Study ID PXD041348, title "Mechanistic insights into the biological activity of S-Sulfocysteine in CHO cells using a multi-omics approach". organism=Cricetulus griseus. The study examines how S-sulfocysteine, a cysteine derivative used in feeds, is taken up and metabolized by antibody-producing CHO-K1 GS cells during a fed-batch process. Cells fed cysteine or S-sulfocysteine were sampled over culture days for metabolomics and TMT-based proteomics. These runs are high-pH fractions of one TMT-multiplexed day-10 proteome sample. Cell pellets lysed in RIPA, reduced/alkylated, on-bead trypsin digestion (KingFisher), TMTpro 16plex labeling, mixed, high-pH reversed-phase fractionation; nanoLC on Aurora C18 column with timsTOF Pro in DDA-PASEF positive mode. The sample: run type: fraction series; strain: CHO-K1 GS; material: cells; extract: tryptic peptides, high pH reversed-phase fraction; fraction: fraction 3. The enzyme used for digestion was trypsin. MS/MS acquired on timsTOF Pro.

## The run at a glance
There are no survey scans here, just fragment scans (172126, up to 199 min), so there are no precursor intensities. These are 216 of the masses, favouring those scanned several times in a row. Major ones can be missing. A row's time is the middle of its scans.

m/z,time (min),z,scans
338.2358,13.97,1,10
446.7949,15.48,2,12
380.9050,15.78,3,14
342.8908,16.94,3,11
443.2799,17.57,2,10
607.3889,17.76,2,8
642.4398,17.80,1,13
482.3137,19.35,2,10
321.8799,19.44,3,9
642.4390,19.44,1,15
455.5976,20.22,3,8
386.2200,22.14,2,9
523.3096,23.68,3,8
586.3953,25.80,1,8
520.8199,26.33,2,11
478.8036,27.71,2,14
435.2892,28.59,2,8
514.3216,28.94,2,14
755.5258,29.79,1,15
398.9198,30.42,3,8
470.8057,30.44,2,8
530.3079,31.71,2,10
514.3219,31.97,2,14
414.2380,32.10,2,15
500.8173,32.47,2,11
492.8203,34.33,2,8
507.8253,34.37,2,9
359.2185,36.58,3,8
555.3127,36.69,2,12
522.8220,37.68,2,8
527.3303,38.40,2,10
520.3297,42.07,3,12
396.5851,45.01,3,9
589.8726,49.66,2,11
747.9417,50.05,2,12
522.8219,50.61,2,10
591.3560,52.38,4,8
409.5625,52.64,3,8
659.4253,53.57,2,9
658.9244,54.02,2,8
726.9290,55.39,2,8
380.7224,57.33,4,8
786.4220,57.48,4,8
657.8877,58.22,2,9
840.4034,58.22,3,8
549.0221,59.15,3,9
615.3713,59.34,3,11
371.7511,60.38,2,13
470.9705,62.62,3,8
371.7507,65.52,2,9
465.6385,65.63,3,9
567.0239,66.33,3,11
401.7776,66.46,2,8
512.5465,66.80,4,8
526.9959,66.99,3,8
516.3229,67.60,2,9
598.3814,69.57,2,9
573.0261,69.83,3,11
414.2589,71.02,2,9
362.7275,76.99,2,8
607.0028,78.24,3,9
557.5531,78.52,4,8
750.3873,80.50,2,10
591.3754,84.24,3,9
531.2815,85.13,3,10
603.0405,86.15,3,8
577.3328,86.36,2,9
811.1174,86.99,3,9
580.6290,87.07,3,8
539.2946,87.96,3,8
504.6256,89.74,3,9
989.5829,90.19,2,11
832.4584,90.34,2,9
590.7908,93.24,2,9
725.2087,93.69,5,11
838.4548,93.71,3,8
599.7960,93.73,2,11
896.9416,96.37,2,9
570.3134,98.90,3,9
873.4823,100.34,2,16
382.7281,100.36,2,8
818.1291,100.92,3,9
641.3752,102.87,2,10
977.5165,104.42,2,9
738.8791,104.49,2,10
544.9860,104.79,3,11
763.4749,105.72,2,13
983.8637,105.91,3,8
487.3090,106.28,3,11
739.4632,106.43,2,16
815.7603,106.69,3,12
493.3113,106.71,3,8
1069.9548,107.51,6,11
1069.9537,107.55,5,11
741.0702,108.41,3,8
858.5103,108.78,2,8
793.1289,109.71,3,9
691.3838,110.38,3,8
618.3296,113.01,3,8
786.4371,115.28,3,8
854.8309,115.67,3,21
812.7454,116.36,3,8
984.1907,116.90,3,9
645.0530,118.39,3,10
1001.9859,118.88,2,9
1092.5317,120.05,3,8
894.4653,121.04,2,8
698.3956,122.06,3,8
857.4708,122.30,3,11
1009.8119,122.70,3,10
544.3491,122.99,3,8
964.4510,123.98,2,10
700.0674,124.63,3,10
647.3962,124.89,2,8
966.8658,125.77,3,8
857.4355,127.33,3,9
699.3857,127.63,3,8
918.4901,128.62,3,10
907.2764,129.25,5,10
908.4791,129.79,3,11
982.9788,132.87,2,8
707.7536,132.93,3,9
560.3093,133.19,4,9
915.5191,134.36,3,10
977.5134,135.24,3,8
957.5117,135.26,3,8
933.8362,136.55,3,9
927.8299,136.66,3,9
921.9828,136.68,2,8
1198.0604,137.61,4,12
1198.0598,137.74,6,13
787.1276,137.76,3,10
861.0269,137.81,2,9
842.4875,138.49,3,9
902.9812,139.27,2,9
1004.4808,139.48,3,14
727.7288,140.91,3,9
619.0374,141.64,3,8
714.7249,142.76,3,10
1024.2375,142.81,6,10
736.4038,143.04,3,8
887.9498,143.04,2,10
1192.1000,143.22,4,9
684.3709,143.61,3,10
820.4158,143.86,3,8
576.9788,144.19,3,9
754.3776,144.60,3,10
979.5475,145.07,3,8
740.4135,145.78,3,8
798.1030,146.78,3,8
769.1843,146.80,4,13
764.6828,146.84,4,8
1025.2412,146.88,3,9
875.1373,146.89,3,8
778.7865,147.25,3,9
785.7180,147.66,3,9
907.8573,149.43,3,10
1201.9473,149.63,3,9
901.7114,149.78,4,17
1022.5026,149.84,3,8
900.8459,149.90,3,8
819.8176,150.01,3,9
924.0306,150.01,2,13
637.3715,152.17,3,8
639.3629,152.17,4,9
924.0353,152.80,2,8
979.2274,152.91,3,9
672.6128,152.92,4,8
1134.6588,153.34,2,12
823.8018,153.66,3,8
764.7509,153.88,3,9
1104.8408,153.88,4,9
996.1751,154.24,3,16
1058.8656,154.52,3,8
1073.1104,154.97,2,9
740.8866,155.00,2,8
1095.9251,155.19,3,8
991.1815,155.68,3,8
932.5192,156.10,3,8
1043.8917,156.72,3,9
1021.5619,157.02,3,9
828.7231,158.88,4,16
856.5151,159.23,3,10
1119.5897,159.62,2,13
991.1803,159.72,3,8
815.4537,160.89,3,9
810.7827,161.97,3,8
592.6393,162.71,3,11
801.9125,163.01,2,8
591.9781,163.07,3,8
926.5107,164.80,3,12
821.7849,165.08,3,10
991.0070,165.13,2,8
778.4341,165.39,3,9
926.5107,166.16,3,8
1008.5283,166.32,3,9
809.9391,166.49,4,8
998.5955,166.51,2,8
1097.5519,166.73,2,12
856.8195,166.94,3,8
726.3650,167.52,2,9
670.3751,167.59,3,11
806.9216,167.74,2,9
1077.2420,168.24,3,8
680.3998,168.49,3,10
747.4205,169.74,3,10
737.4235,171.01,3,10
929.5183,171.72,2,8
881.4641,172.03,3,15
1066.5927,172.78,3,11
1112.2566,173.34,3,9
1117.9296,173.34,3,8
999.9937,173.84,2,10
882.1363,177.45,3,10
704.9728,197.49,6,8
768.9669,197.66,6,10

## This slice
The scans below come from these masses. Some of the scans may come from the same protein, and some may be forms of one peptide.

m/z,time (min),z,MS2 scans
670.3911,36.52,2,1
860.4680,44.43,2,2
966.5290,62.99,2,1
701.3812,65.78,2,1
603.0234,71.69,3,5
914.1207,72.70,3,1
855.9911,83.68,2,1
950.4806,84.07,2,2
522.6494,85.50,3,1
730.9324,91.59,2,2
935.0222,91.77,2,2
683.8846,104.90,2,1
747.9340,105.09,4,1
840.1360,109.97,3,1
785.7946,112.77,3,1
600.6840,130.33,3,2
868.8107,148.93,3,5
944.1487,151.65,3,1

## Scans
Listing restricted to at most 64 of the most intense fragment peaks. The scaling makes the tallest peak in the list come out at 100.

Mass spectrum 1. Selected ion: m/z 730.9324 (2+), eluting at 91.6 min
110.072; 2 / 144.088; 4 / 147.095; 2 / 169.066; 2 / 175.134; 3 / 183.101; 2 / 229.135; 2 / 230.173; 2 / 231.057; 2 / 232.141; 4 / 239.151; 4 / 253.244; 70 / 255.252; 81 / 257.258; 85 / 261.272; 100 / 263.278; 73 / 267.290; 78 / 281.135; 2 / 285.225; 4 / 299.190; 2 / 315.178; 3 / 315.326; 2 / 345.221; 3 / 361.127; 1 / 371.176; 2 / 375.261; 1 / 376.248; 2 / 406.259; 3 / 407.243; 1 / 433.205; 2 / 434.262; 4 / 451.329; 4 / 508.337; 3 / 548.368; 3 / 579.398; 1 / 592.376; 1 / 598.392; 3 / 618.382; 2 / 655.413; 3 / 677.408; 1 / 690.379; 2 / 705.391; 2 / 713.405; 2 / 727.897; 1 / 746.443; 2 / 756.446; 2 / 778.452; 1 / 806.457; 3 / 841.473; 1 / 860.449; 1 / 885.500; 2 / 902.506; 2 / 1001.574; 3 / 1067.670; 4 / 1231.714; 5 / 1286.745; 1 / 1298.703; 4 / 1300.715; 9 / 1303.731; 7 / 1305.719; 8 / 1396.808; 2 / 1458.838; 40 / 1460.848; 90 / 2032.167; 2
Peak identities:
| m/z | ion |
|---|---|
| 1460.848 | parent |
| 548.368 | a3 |
| 406.259 | b1 |
| 806.457 | b5 |
| 508.337 | y2 |
| 655.413 | y3 |
| 885.500 | y5 |
| 756.446 | y4 |
Rank 1: [TMTpro]-TGIETFGK[TMTpro]
Match confidence: 90%
Lower-ranked matches: none
From: Bifunctional methylenetetrahydrofolate dehydrogenase/cyclohydrolase (H671_1g1359, A0A061IPZ9)

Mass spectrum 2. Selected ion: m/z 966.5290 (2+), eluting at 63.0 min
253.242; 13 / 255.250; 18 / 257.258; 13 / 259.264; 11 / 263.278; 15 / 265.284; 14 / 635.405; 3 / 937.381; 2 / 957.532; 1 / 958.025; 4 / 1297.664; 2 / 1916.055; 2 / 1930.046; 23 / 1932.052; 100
Peak identities:
| m/z | ion |
|---|---|
| 1932.052 | parent |
| 958.025 | parent-NH3^2 |
| 635.405 | y3 |
| 1297.664 | b10 |
| 957.532 | parent-H2O^2 |
Rank 1: [TMTpro]-SSSQSSTSQLPSK[TMTpro]
Match confidence: 60%
Lower-ranked matches: none
From: CDKN2A-interacting protein isoform X3 (Cdkn2aip, A0A9J7EYW8), if the peptide is right

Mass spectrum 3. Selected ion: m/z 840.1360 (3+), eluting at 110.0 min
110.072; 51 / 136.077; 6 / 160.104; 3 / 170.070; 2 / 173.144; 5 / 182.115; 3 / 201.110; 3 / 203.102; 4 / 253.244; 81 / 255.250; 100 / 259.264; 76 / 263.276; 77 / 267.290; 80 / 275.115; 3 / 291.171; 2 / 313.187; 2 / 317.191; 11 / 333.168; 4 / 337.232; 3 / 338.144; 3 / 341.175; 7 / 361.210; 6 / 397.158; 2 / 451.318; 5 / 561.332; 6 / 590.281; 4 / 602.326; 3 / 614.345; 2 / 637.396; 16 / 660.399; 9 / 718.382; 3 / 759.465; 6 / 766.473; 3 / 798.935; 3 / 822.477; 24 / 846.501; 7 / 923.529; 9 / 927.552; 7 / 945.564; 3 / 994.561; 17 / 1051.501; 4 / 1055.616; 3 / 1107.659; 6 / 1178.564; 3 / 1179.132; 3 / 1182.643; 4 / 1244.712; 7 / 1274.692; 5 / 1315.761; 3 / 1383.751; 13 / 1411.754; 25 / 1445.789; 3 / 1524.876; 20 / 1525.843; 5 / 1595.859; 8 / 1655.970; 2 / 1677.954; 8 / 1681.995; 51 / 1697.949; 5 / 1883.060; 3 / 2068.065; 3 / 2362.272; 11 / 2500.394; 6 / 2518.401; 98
Peak identities:
| m/z | ion |
|---|---|
| 2518.401 | parent |
| 110.072 | immonium H |
| 1411.754 | b10 |
| 822.477 | y4 |
| 994.561 | y6 |
| 637.396 | y2 |
| 1383.751 | a10 |
| 660.399 | b3 |
| 923.529 | y5 |
| 1595.859 | b12 |
| 846.501 | b5 |
| 927.552 | b6-H2O |
| 1244.712 | y8 |
| 1107.659 | y7 |
| 561.332 | b2 |
| 759.465 | b4 |
| 451.318 | y1 |
| 1274.692 | b9 |
| 1315.761 | y9 |
| 945.564 | b6 |
| 338.144 | EAH internal |
| 2068.065 | b16 |
| 614.345 | y8-NH3^2 |
Rank 1: [TMTpro]-QQVVSVEEAHLATGQWK[TMTpro]
Match confidence: 99%
Lower-ranked matches: none
From: Thrombospondin-1 (Thbs1, A0A8C2QCY3)

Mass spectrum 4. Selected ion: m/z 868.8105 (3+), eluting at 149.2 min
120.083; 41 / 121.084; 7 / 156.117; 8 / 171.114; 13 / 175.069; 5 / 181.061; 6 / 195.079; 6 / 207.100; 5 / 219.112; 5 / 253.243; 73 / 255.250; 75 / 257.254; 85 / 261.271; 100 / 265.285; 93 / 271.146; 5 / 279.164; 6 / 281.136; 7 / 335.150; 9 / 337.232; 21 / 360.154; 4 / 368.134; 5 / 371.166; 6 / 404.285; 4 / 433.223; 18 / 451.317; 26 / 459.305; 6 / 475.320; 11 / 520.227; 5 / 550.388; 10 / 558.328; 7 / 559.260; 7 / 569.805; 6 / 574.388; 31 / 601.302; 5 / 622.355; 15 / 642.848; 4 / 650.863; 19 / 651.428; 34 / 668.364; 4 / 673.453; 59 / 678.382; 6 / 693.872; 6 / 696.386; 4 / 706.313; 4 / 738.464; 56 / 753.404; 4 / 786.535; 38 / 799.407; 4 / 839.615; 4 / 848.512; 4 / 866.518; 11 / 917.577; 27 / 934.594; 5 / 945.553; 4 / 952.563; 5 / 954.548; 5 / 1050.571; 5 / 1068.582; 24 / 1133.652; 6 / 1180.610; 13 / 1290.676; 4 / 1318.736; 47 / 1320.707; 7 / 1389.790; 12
Peak identities:
| m/z | ion |
|---|---|
| 673.453 | b4 |
| 738.464 | y4 |
| 1318.736 | b10 |
| 120.083 | immonium F |
| 786.535 | b5 |
| 651.428 | y3 |
| 574.388 | b3 |
| 917.577 | b6 |
| 451.317 | y1 |
| 1068.582 | y7 |
| 1389.790 | b11 |
| 866.518 | y5 |
| 475.320 | b2 |
| 550.388 | y2 |
| 1133.652 | b8 |
| 1050.571 | y7-H2O |
| 404.285 | b1 |
| 848.512 | y5-H2O |
Rank 1: [TMTpro]-VAVVLMDTQGAFDSQSTVK[TMTpro]
Match confidence: 99%
Lower-ranked matches: none
From: Atlastin GTPase 3 (Atl3, A0A8C2QK54)

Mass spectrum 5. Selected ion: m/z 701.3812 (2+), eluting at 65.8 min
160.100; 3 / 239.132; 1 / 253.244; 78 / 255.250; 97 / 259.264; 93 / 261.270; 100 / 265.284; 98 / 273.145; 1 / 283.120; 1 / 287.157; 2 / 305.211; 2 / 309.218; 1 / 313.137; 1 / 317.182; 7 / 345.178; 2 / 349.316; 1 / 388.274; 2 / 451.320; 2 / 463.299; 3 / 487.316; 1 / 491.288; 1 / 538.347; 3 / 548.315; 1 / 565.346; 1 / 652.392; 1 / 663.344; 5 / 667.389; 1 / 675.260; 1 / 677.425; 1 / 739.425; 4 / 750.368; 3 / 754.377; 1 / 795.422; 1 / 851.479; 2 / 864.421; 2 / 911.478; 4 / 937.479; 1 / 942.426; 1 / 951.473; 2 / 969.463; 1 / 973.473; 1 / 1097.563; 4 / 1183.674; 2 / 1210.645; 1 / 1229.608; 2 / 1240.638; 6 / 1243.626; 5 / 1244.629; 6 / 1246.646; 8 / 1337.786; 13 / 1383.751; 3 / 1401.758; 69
Peak identities:
| m/z | ion |
|---|---|
| 1401.758 | parent |
| 663.344 | b3 |
| 911.478 | y6 |
| 739.425 | y4 |
| 538.347 | y2 |
| 463.299 | a1 |
| 750.368 | b4 |
| 864.421 | b5 |
| 451.320 | y1 |
| 652.392 | y3 |
| 548.315 | b2 |
| 491.288 | b1 |
Rank 1: [TMTpro]-WGDSNSK[TMTpro]
Match confidence: 90%
Lower-ranked matches: none
From: Fibronectin type III domain-containing protein 3B (Fndc3b, A0A8C2MAR2)

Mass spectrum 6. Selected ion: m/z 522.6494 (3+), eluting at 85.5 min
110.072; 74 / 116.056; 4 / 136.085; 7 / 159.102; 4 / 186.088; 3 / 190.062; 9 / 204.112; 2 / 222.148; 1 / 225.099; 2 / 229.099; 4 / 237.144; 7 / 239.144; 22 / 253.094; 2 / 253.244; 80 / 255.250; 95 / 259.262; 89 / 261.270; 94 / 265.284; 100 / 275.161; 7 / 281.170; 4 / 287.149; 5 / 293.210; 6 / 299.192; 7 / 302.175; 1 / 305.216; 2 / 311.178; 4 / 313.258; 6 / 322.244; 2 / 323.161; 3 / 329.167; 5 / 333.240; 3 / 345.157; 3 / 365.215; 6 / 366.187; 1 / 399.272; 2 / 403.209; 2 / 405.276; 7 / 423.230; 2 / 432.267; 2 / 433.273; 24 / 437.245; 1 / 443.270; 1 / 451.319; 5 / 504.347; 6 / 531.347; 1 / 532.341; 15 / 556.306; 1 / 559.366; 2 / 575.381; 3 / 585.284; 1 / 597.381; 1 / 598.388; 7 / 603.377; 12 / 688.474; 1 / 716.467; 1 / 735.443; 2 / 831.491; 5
Peak identities:
| m/z | ion |
|---|---|
| 110.072 | immonium H |
| 433.273 | b1 |
| 532.341 | b2 |
| 603.377 | b3 |
| 598.388 | y2 |
| 405.276 | a1 |
| 504.347 | a2 |
| 451.319 | y1 |
| 831.491 | b5 |
| 575.381 | a3 |
| 305.216 | cleaved tag |
| 735.443 | y3 |
| 716.467 | b4 |
Rank 1: [TMTpro]-QVALDHFK[TMTpro]
Match confidence: 99%
Lower-ranked matches: none
From: Atlastin GTPase 3 (Atl3, A0A8C2QK54)

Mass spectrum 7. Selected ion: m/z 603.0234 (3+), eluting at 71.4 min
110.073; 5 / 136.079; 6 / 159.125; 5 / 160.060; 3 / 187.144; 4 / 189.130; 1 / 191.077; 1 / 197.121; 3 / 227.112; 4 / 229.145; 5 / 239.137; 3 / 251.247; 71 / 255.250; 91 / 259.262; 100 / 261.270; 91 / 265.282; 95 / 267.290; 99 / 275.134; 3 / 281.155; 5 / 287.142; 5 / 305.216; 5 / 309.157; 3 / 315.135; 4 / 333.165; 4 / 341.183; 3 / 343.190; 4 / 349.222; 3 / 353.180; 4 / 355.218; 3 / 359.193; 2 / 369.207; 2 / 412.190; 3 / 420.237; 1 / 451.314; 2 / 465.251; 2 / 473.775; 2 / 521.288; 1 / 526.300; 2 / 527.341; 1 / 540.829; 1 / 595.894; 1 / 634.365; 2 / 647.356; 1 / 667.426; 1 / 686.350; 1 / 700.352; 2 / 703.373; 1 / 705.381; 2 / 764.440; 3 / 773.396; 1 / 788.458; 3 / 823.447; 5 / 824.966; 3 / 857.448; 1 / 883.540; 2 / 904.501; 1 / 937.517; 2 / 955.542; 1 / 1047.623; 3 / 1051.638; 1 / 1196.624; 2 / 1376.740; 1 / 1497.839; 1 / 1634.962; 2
Peak identities:
| m/z | ion |
|---|---|
| 764.440 | y4 |
| 451.314 | y1 |
| 634.365 | b3 |
| 473.775 | b6^2 |
| 521.288 | b2 |
| 420.237 | b1 |
Rank 1: [TMTpro]-DTIVGRPPTDK[TMTpro]
Match confidence: 90%
Lower-ranked matches: none
From: Atlastin GTPase 3 (Atl3, A0A8C2QK54)

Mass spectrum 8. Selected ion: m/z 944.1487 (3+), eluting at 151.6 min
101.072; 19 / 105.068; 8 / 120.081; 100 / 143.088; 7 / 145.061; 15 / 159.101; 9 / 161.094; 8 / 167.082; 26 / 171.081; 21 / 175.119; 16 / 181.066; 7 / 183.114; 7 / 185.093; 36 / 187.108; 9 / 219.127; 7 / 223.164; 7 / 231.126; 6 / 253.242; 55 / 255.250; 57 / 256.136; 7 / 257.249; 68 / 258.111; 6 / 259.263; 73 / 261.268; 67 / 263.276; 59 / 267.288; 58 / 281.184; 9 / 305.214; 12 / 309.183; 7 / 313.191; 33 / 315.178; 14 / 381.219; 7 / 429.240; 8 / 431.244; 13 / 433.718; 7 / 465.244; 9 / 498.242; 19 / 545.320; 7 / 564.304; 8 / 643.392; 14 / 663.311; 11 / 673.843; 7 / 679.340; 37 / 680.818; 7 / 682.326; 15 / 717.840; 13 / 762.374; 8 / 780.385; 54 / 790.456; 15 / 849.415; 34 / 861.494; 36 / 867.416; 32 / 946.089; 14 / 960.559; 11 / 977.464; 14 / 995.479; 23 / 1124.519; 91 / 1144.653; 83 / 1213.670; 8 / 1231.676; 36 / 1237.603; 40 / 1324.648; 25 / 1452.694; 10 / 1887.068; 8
Peak identities:
| m/z | ion |
|---|---|
| 120.081 | immonium F |
| 1124.519 | b7 |
| 1144.653 | y10 |
| 780.385 | b4 |
| 1237.603 | b8 |
| 679.340 | b3 |
| 1231.676 | y11 |
| 861.494 | y7 |
| 185.093 | SP internal |
| 849.415 | b5-H2O |
| 867.416 | b5 |
| 167.082 | SP-H2O internal |
| 1324.648 | b9 |
| 995.479 | b6 |
| 101.072 | immonium Q |
| 175.119 | y1 |
| 790.456 | y6 |
| 145.061 | SG internal |
| 643.392 | y5 |
| 977.464 | b6-H2O |
| 305.214 | cleaved tag |
| 960.559 | y8 |
| 1452.694 | b11 |
| 187.108 | SV internal |
| 465.244 | b1 |
| 1213.670 | y11-H2O |
| 762.374 | b4-H2O |
Rank 1: [TMTpro]-C[Carbamidomethyl]VDTSQELSGAFSPSVAFVLQQR
Match confidence: 99%
Lower-ranked matches: none
From: Fibronectin type III domain-containing protein 3B (Fndc3b, A0A8C2MAR2)

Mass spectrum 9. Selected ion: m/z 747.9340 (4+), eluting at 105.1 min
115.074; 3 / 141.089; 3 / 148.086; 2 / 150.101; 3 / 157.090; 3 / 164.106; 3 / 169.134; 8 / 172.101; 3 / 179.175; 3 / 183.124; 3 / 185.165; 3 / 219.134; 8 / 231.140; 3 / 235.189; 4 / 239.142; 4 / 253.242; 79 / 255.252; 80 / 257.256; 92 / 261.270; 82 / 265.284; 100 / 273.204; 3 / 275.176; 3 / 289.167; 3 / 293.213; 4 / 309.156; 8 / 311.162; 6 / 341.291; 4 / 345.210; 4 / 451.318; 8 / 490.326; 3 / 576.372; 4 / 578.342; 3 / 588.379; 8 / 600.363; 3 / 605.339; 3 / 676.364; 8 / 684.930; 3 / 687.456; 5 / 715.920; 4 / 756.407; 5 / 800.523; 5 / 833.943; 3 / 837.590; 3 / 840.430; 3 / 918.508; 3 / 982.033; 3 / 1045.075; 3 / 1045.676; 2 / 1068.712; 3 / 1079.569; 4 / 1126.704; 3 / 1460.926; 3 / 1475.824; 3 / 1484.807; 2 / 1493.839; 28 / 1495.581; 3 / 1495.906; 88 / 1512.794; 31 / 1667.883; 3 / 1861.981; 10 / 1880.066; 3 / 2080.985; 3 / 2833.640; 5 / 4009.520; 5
Peak identities:
| m/z | ion |
|---|---|
| 1512.794 | b10 |
| 676.364 | b5 |
| 451.318 | y1 |
| 588.379 | y2 |
| 687.456 | y3 |
| 800.523 | y4 |
| 833.943 | b12^2 |
| 1484.807 | a10 |
Rank 1: [TMTpro]-GAGDAMESGK[TMTpro]PGPVQVVLVHK[TMTpro]
Match confidence: 90%
Lower-ranked matches: none
From: Atlastin GTPase 3 (Atl3, A0A8C2QK54)

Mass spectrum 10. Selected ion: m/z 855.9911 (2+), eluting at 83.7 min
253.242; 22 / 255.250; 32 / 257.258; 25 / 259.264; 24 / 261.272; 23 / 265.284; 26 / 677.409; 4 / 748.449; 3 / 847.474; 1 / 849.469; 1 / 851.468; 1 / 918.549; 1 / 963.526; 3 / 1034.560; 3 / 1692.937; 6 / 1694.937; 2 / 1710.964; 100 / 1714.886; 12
Peak identities:
| m/z | ion |
|---|---|
| 1710.964 | parent |
| 677.409 | y3 |
| 963.526 | b6 |
| 1034.560 | b7 |
| 748.449 | y4 |
| 918.549 | y6 |
| 847.474 | parent-NH3^2 |
Rank 1: [TMTpro]-TIC[Carbamidomethyl]NGIAPEK[TMTpro]
Match confidence: 90%
Lower-ranked matches: none
From: Bifunctional methylenetetrahydrofolate dehydrogenase/cyclohydrolase (H671_1g1359, A0A061IPZ9)

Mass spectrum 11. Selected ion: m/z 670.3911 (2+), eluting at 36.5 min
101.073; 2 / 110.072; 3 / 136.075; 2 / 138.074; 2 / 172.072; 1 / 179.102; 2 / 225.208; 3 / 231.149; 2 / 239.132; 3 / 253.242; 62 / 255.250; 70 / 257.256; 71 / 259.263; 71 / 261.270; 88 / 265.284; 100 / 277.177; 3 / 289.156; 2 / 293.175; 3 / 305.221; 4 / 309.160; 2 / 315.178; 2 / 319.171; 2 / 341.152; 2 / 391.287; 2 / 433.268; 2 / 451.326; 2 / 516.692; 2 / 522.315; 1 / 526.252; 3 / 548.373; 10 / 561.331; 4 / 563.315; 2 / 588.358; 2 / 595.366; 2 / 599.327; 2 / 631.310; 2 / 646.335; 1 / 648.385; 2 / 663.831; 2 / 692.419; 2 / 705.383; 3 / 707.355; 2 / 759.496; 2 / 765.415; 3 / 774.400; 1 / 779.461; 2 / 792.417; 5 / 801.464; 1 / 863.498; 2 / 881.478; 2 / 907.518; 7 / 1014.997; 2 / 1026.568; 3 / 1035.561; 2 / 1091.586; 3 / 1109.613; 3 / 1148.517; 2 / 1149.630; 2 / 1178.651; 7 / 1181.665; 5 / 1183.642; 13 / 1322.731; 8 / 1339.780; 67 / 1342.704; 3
Peak identities:
| m/z | ion |
|---|---|
| 1339.780 | parent |
| 548.373 | y2 |
| 907.518 | y6 |
| 792.417 | b5 |
| 561.331 | b2 |
| 705.383 | b4 |
| 433.268 | b1 |
| 692.419 | y4 |
| 451.326 | y1 |
| 779.461 | y5 |
| 774.400 | b5-H2O |
Rank 1: [TMTpro]-QQSGSPK[TMTpro]
Match confidence: 90%
Lower-ranked matches: none
From: CDKN2A-interacting protein isoform X3 (Cdkn2aip, A0A9J7EYW8)

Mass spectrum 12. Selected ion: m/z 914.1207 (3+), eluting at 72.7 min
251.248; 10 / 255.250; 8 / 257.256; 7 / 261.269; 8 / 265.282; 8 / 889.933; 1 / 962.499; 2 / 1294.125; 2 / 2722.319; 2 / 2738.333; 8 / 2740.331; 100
Peak identities:
| m/z | ion |
|---|---|
| 2740.331 | parent |
Rank 1: [TMTpro]-LC[Carbamidomethyl]NSPSPQMNGK[TMTpro]PC[Carbamidomethyl]EGEAR
Match confidence: 60%
Lower-ranked matches: none
From: Thrombospondin-1 (Thbs1, A0A8C2QCY3), if the peptide is right

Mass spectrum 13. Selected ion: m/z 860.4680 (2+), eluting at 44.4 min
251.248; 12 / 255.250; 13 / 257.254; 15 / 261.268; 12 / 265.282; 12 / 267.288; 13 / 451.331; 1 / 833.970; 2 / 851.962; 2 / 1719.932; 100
Peak identities:
| m/z | ion |
|---|---|
| 1719.932 | parent |
| 851.962 | parent-NH3^2 |
Rank 1: [TMTpro]-SSSQSSGSVASK[TMTpro]
Match confidence: 60%
Lower-ranked matches: none
From: CDKN2A-interacting protein isoform X3 (Cdkn2aip, A0A9J7EYW8), if the peptide is right

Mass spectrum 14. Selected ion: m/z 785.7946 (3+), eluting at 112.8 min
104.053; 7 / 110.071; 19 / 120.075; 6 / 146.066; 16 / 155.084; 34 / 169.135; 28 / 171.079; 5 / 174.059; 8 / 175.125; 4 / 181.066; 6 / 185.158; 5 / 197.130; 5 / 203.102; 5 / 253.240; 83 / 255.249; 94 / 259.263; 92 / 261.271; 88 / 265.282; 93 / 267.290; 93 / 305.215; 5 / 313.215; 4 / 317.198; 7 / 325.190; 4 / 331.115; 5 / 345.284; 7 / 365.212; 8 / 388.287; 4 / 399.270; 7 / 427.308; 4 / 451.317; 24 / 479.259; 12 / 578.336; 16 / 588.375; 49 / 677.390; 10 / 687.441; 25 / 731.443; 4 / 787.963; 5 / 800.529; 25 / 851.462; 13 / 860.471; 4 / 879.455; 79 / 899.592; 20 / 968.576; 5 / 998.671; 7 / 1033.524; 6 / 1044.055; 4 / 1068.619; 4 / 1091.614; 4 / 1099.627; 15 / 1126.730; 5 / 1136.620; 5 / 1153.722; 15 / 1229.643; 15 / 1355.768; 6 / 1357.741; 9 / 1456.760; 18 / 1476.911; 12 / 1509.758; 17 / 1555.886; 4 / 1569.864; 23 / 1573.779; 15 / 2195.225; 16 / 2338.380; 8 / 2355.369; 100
Against scan 9, this peptide measures about 633.34 Da lighter. The peaks in common include that scan's y1, y2, y3 and y4. Shifted by that mass: that scan's b10 to 879.455 (b5 here).
Peak identities:
| m/z | ion |
|---|---|
| 2355.369 | parent |
| 879.455 | b5 |
| 588.375 | y2 |
| 687.441 | y3 |
| 800.529 | y4 |
| 451.317 | y1 |
| 899.592 | y5 |
| 110.071 | immonium H |
| 1456.760 | b11 |
| 146.066 | a1 |
| 1229.643 | b9 |
| 851.462 | a5 |
| 479.259 | PGPVQ internal |
| 1476.911 | y11 |
| 174.059 | b1 |
| 104.053 | immonium M |
| 998.671 | y6 |
| 1033.524 | b7 |
| 305.215 | cleaved tag |
| 1126.730 | y7 |
Rank 1: [Acetyl]-MESGK[TMTpro]PGPVQVVLVHK[TMTpro]
Match confidence: 99%
Lower-ranked matches: none
From: Atlastin GTPase 3 (Atl3, A0A8C2QK54)

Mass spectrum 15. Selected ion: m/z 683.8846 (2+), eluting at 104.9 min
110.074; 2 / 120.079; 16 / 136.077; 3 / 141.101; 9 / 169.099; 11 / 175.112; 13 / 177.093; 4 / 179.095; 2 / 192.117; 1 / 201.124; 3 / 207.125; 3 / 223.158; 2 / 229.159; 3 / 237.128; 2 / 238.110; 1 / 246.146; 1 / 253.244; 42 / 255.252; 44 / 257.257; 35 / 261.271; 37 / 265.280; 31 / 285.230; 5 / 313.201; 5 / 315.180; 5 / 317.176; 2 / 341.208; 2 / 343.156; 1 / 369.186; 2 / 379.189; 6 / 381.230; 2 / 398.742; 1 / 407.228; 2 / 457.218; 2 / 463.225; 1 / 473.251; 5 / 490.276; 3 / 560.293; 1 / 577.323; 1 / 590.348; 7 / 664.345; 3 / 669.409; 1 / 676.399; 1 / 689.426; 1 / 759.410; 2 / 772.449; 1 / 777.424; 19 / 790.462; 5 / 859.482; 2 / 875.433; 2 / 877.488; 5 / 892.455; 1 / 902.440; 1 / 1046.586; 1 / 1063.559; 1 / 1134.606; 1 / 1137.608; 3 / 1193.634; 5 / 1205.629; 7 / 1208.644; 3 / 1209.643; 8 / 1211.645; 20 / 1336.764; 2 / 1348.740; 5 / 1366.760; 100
Peak identities:
| m/z | ion |
|---|---|
| 1366.760 | parent |
| 777.424 | y7 |
| 120.079 | immonium F |
| 590.348 | b3 |
| 790.462 | b5 |
| 473.251 | y4-NH3 |
| 877.488 | b6 |
| 490.276 | y4 |
| 664.345 | y6 |
| 859.482 | b6-H2O |
| 759.410 | y7-H2O |
| 875.433 | y8-NH3 |
| 892.455 | y8 |
| 560.293 | y5-NH3 |
| 772.449 | b5-H2O |
Rank 1: [TMTpro]-GLDLSSPAFR
Match confidence: 90%
Lower-ranked matches: none
From: Thrombospondin-1 (Thbs1, A0A8C2QCY3)

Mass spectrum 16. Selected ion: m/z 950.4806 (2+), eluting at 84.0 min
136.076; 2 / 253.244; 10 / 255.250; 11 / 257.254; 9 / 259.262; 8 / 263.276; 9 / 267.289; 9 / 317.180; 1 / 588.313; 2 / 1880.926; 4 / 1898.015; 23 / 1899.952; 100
Peak identities:
| m/z | ion |
|---|---|
| 1899.952 | parent |
| 136.076 | immonium Y |
| 588.313 | y5 |
Rank 1: [TMTpro]-QVTQSYWDTNPTR
Match confidence: 60%
Lower-ranked matches: none
From: Thrombospondin-1 (Thbs1, A0A8C2QCY3), if the peptide is right

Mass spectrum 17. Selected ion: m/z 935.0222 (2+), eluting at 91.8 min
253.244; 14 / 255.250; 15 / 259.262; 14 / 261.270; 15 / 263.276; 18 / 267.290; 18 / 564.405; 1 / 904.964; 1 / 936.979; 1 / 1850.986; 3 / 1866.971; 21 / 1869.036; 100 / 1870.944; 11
Peak identities:
| m/z | ion |
|---|---|
| 1869.036 | parent |
| 564.405 | y2 |
Rank 1: [TMTpro]-LEC[Carbamidomethyl]AASGPQSLK[TMTpro]
Match confidence: 60%
Lower-ranked matches: none
From: Fibronectin type III domain-containing protein 3B (Fndc3b, A0A8C2MAR2), if the peptide is right

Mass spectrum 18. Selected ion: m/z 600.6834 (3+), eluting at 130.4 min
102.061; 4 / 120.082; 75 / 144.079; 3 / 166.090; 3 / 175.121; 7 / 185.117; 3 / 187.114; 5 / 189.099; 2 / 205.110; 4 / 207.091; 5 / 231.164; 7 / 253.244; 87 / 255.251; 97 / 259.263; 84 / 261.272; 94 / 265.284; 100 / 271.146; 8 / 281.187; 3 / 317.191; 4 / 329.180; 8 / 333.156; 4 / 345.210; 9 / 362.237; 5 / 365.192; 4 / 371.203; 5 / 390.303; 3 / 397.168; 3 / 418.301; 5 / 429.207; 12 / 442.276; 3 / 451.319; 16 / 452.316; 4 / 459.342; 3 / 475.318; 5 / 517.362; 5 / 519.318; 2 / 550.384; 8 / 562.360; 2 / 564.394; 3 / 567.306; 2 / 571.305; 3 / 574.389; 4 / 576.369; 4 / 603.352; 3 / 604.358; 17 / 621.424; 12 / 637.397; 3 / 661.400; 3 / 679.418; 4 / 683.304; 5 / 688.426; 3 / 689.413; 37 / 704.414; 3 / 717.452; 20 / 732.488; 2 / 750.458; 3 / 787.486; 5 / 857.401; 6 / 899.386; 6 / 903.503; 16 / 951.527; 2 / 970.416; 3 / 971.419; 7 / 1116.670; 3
Peak identities:
| m/z | ion |
|---|---|
| 120.082 | immonium F |
| 689.413 | b4 |
| 451.319 | y1 |
| 903.503 | b6 |
| 621.424 | y3 |
| 550.384 | y2 |
| 418.301 | b1 |
| 517.362 | b2 |
| 574.389 | b3 |
| 390.303 | a1 |
| 750.458 | y4 |
Rank 1: [TMTpro]-LVGDVDFEAVK[TMTpro]
Match confidence: 99%
Lower-ranked matches: none
From: Bifunctional methylenetetrahydrofolate dehydrogenase/cyclohydrolase (H671_1g1359, A0A061IPZ9)

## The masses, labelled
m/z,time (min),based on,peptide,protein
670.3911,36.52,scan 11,[TMTpro]-QQSGSPK[TMTpro],Cdkn2aip
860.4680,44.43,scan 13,[TMTpro]-SSSQSSGSVASK[TMTpro] (uncertain),"Cdkn2aip, if the peptide is right"
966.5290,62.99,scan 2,[TMTpro]-SSSQSSTSQLPSK[TMTpro] (uncertain),"Cdkn2aip, if the peptide is right"
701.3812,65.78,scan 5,[TMTpro]-WGDSNSK[TMTpro],Fndc3b
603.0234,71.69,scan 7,[TMTpro]-DTIVGRPPTDK[TMTpro],Atl3
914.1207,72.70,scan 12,[TMTpro]-LC[Carbamidomethyl]NSPSPQMNGK[TMTpro]PC[Carbamidomethyl]EGEAR (uncertain),"Thbs1, if the peptide is right"
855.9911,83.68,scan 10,[TMTpro]-TIC[Carbamidomethyl]NGIAPEK[TMTpro],Bifunctional methylenetetrahydrofolate dehydrogenase/cyclohydrolase (A0A061IPZ9)
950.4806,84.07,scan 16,[TMTpro]-QVTQSYWDTNPTR (uncertain),"Thbs1, if the peptide is right"
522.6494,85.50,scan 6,[TMTpro]-QVALDHFK[TMTpro],Atl3
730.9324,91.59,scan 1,[TMTpro]-TGIETFGK[TMTpro],Bifunctional methylenetetrahydrofolate dehydrogenase/cyclohydrolase (A0A061IPZ9)
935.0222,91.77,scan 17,[TMTpro]-LEC[Carbamidomethyl]AASGPQSLK[TMTpro] (uncertain),"Fndc3b, if the peptide is right"
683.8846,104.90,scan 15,[TMTpro]-GLDLSSPAFR,Thbs1
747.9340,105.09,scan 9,[TMTpro]-GAGDAMESGK[TMTpro]PGPVQVVLVHK[TMTpro],Atl3
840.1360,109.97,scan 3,[TMTpro]-QQVVSVEEAHLATGQWK[TMTpro],Thbs1
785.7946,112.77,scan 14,[Acetyl]-MESGK[TMTpro]PGPVQVVLVHK[TMTpro],Atl3
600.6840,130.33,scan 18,[TMTpro]-LVGDVDFEAVK[TMTpro],Bifunctional methylenetetrahydrofolate dehydrogenase/cyclohydrolase (A0A061IPZ9)
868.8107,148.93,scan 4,[TMTpro]-VAVVLMDTQGAFDSQSTVK[TMTpro],Atl3
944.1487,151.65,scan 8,[TMTpro]-C[Carbamidomethyl]VDTSQELSGAFSPSVAFVLQQR,Fndc3b

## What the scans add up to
- Scans 1, 10 and 18: 3 peptides of Bifunctional methylenetetrahydrofolate dehydrogenase/cyclohydrolase (H671_1g1359, A0A061IPZ9). These scans cover residues 148-157, 192-199 and 305-315 of its 349 residues.
- Scans 3 and 15: 2 peptides of Thrombospondin-1 (Thbs1, A0A8C2QCY3). These scans cover residues 51-60 and 138-154 of its 1172 residues. Scans 12 and 16 may belong here too.
- Scans 4, 6, 7, 9 and 14: 5 peptides of Atlastin GTPase 3 (Atl3, A0A8C2QK54). These scans cover residues 14-34, 135-153, 391-398 and 527-537 of its 540 residues.
- Scans 5 and 8: 2 peptides of Fibronectin type III domain-containing protein 3B (Fndc3b, A0A8C2MAR2). These scans cover residues 981-987 and 1134-1156 of its 1207 residues. Scan 17 may belong here too.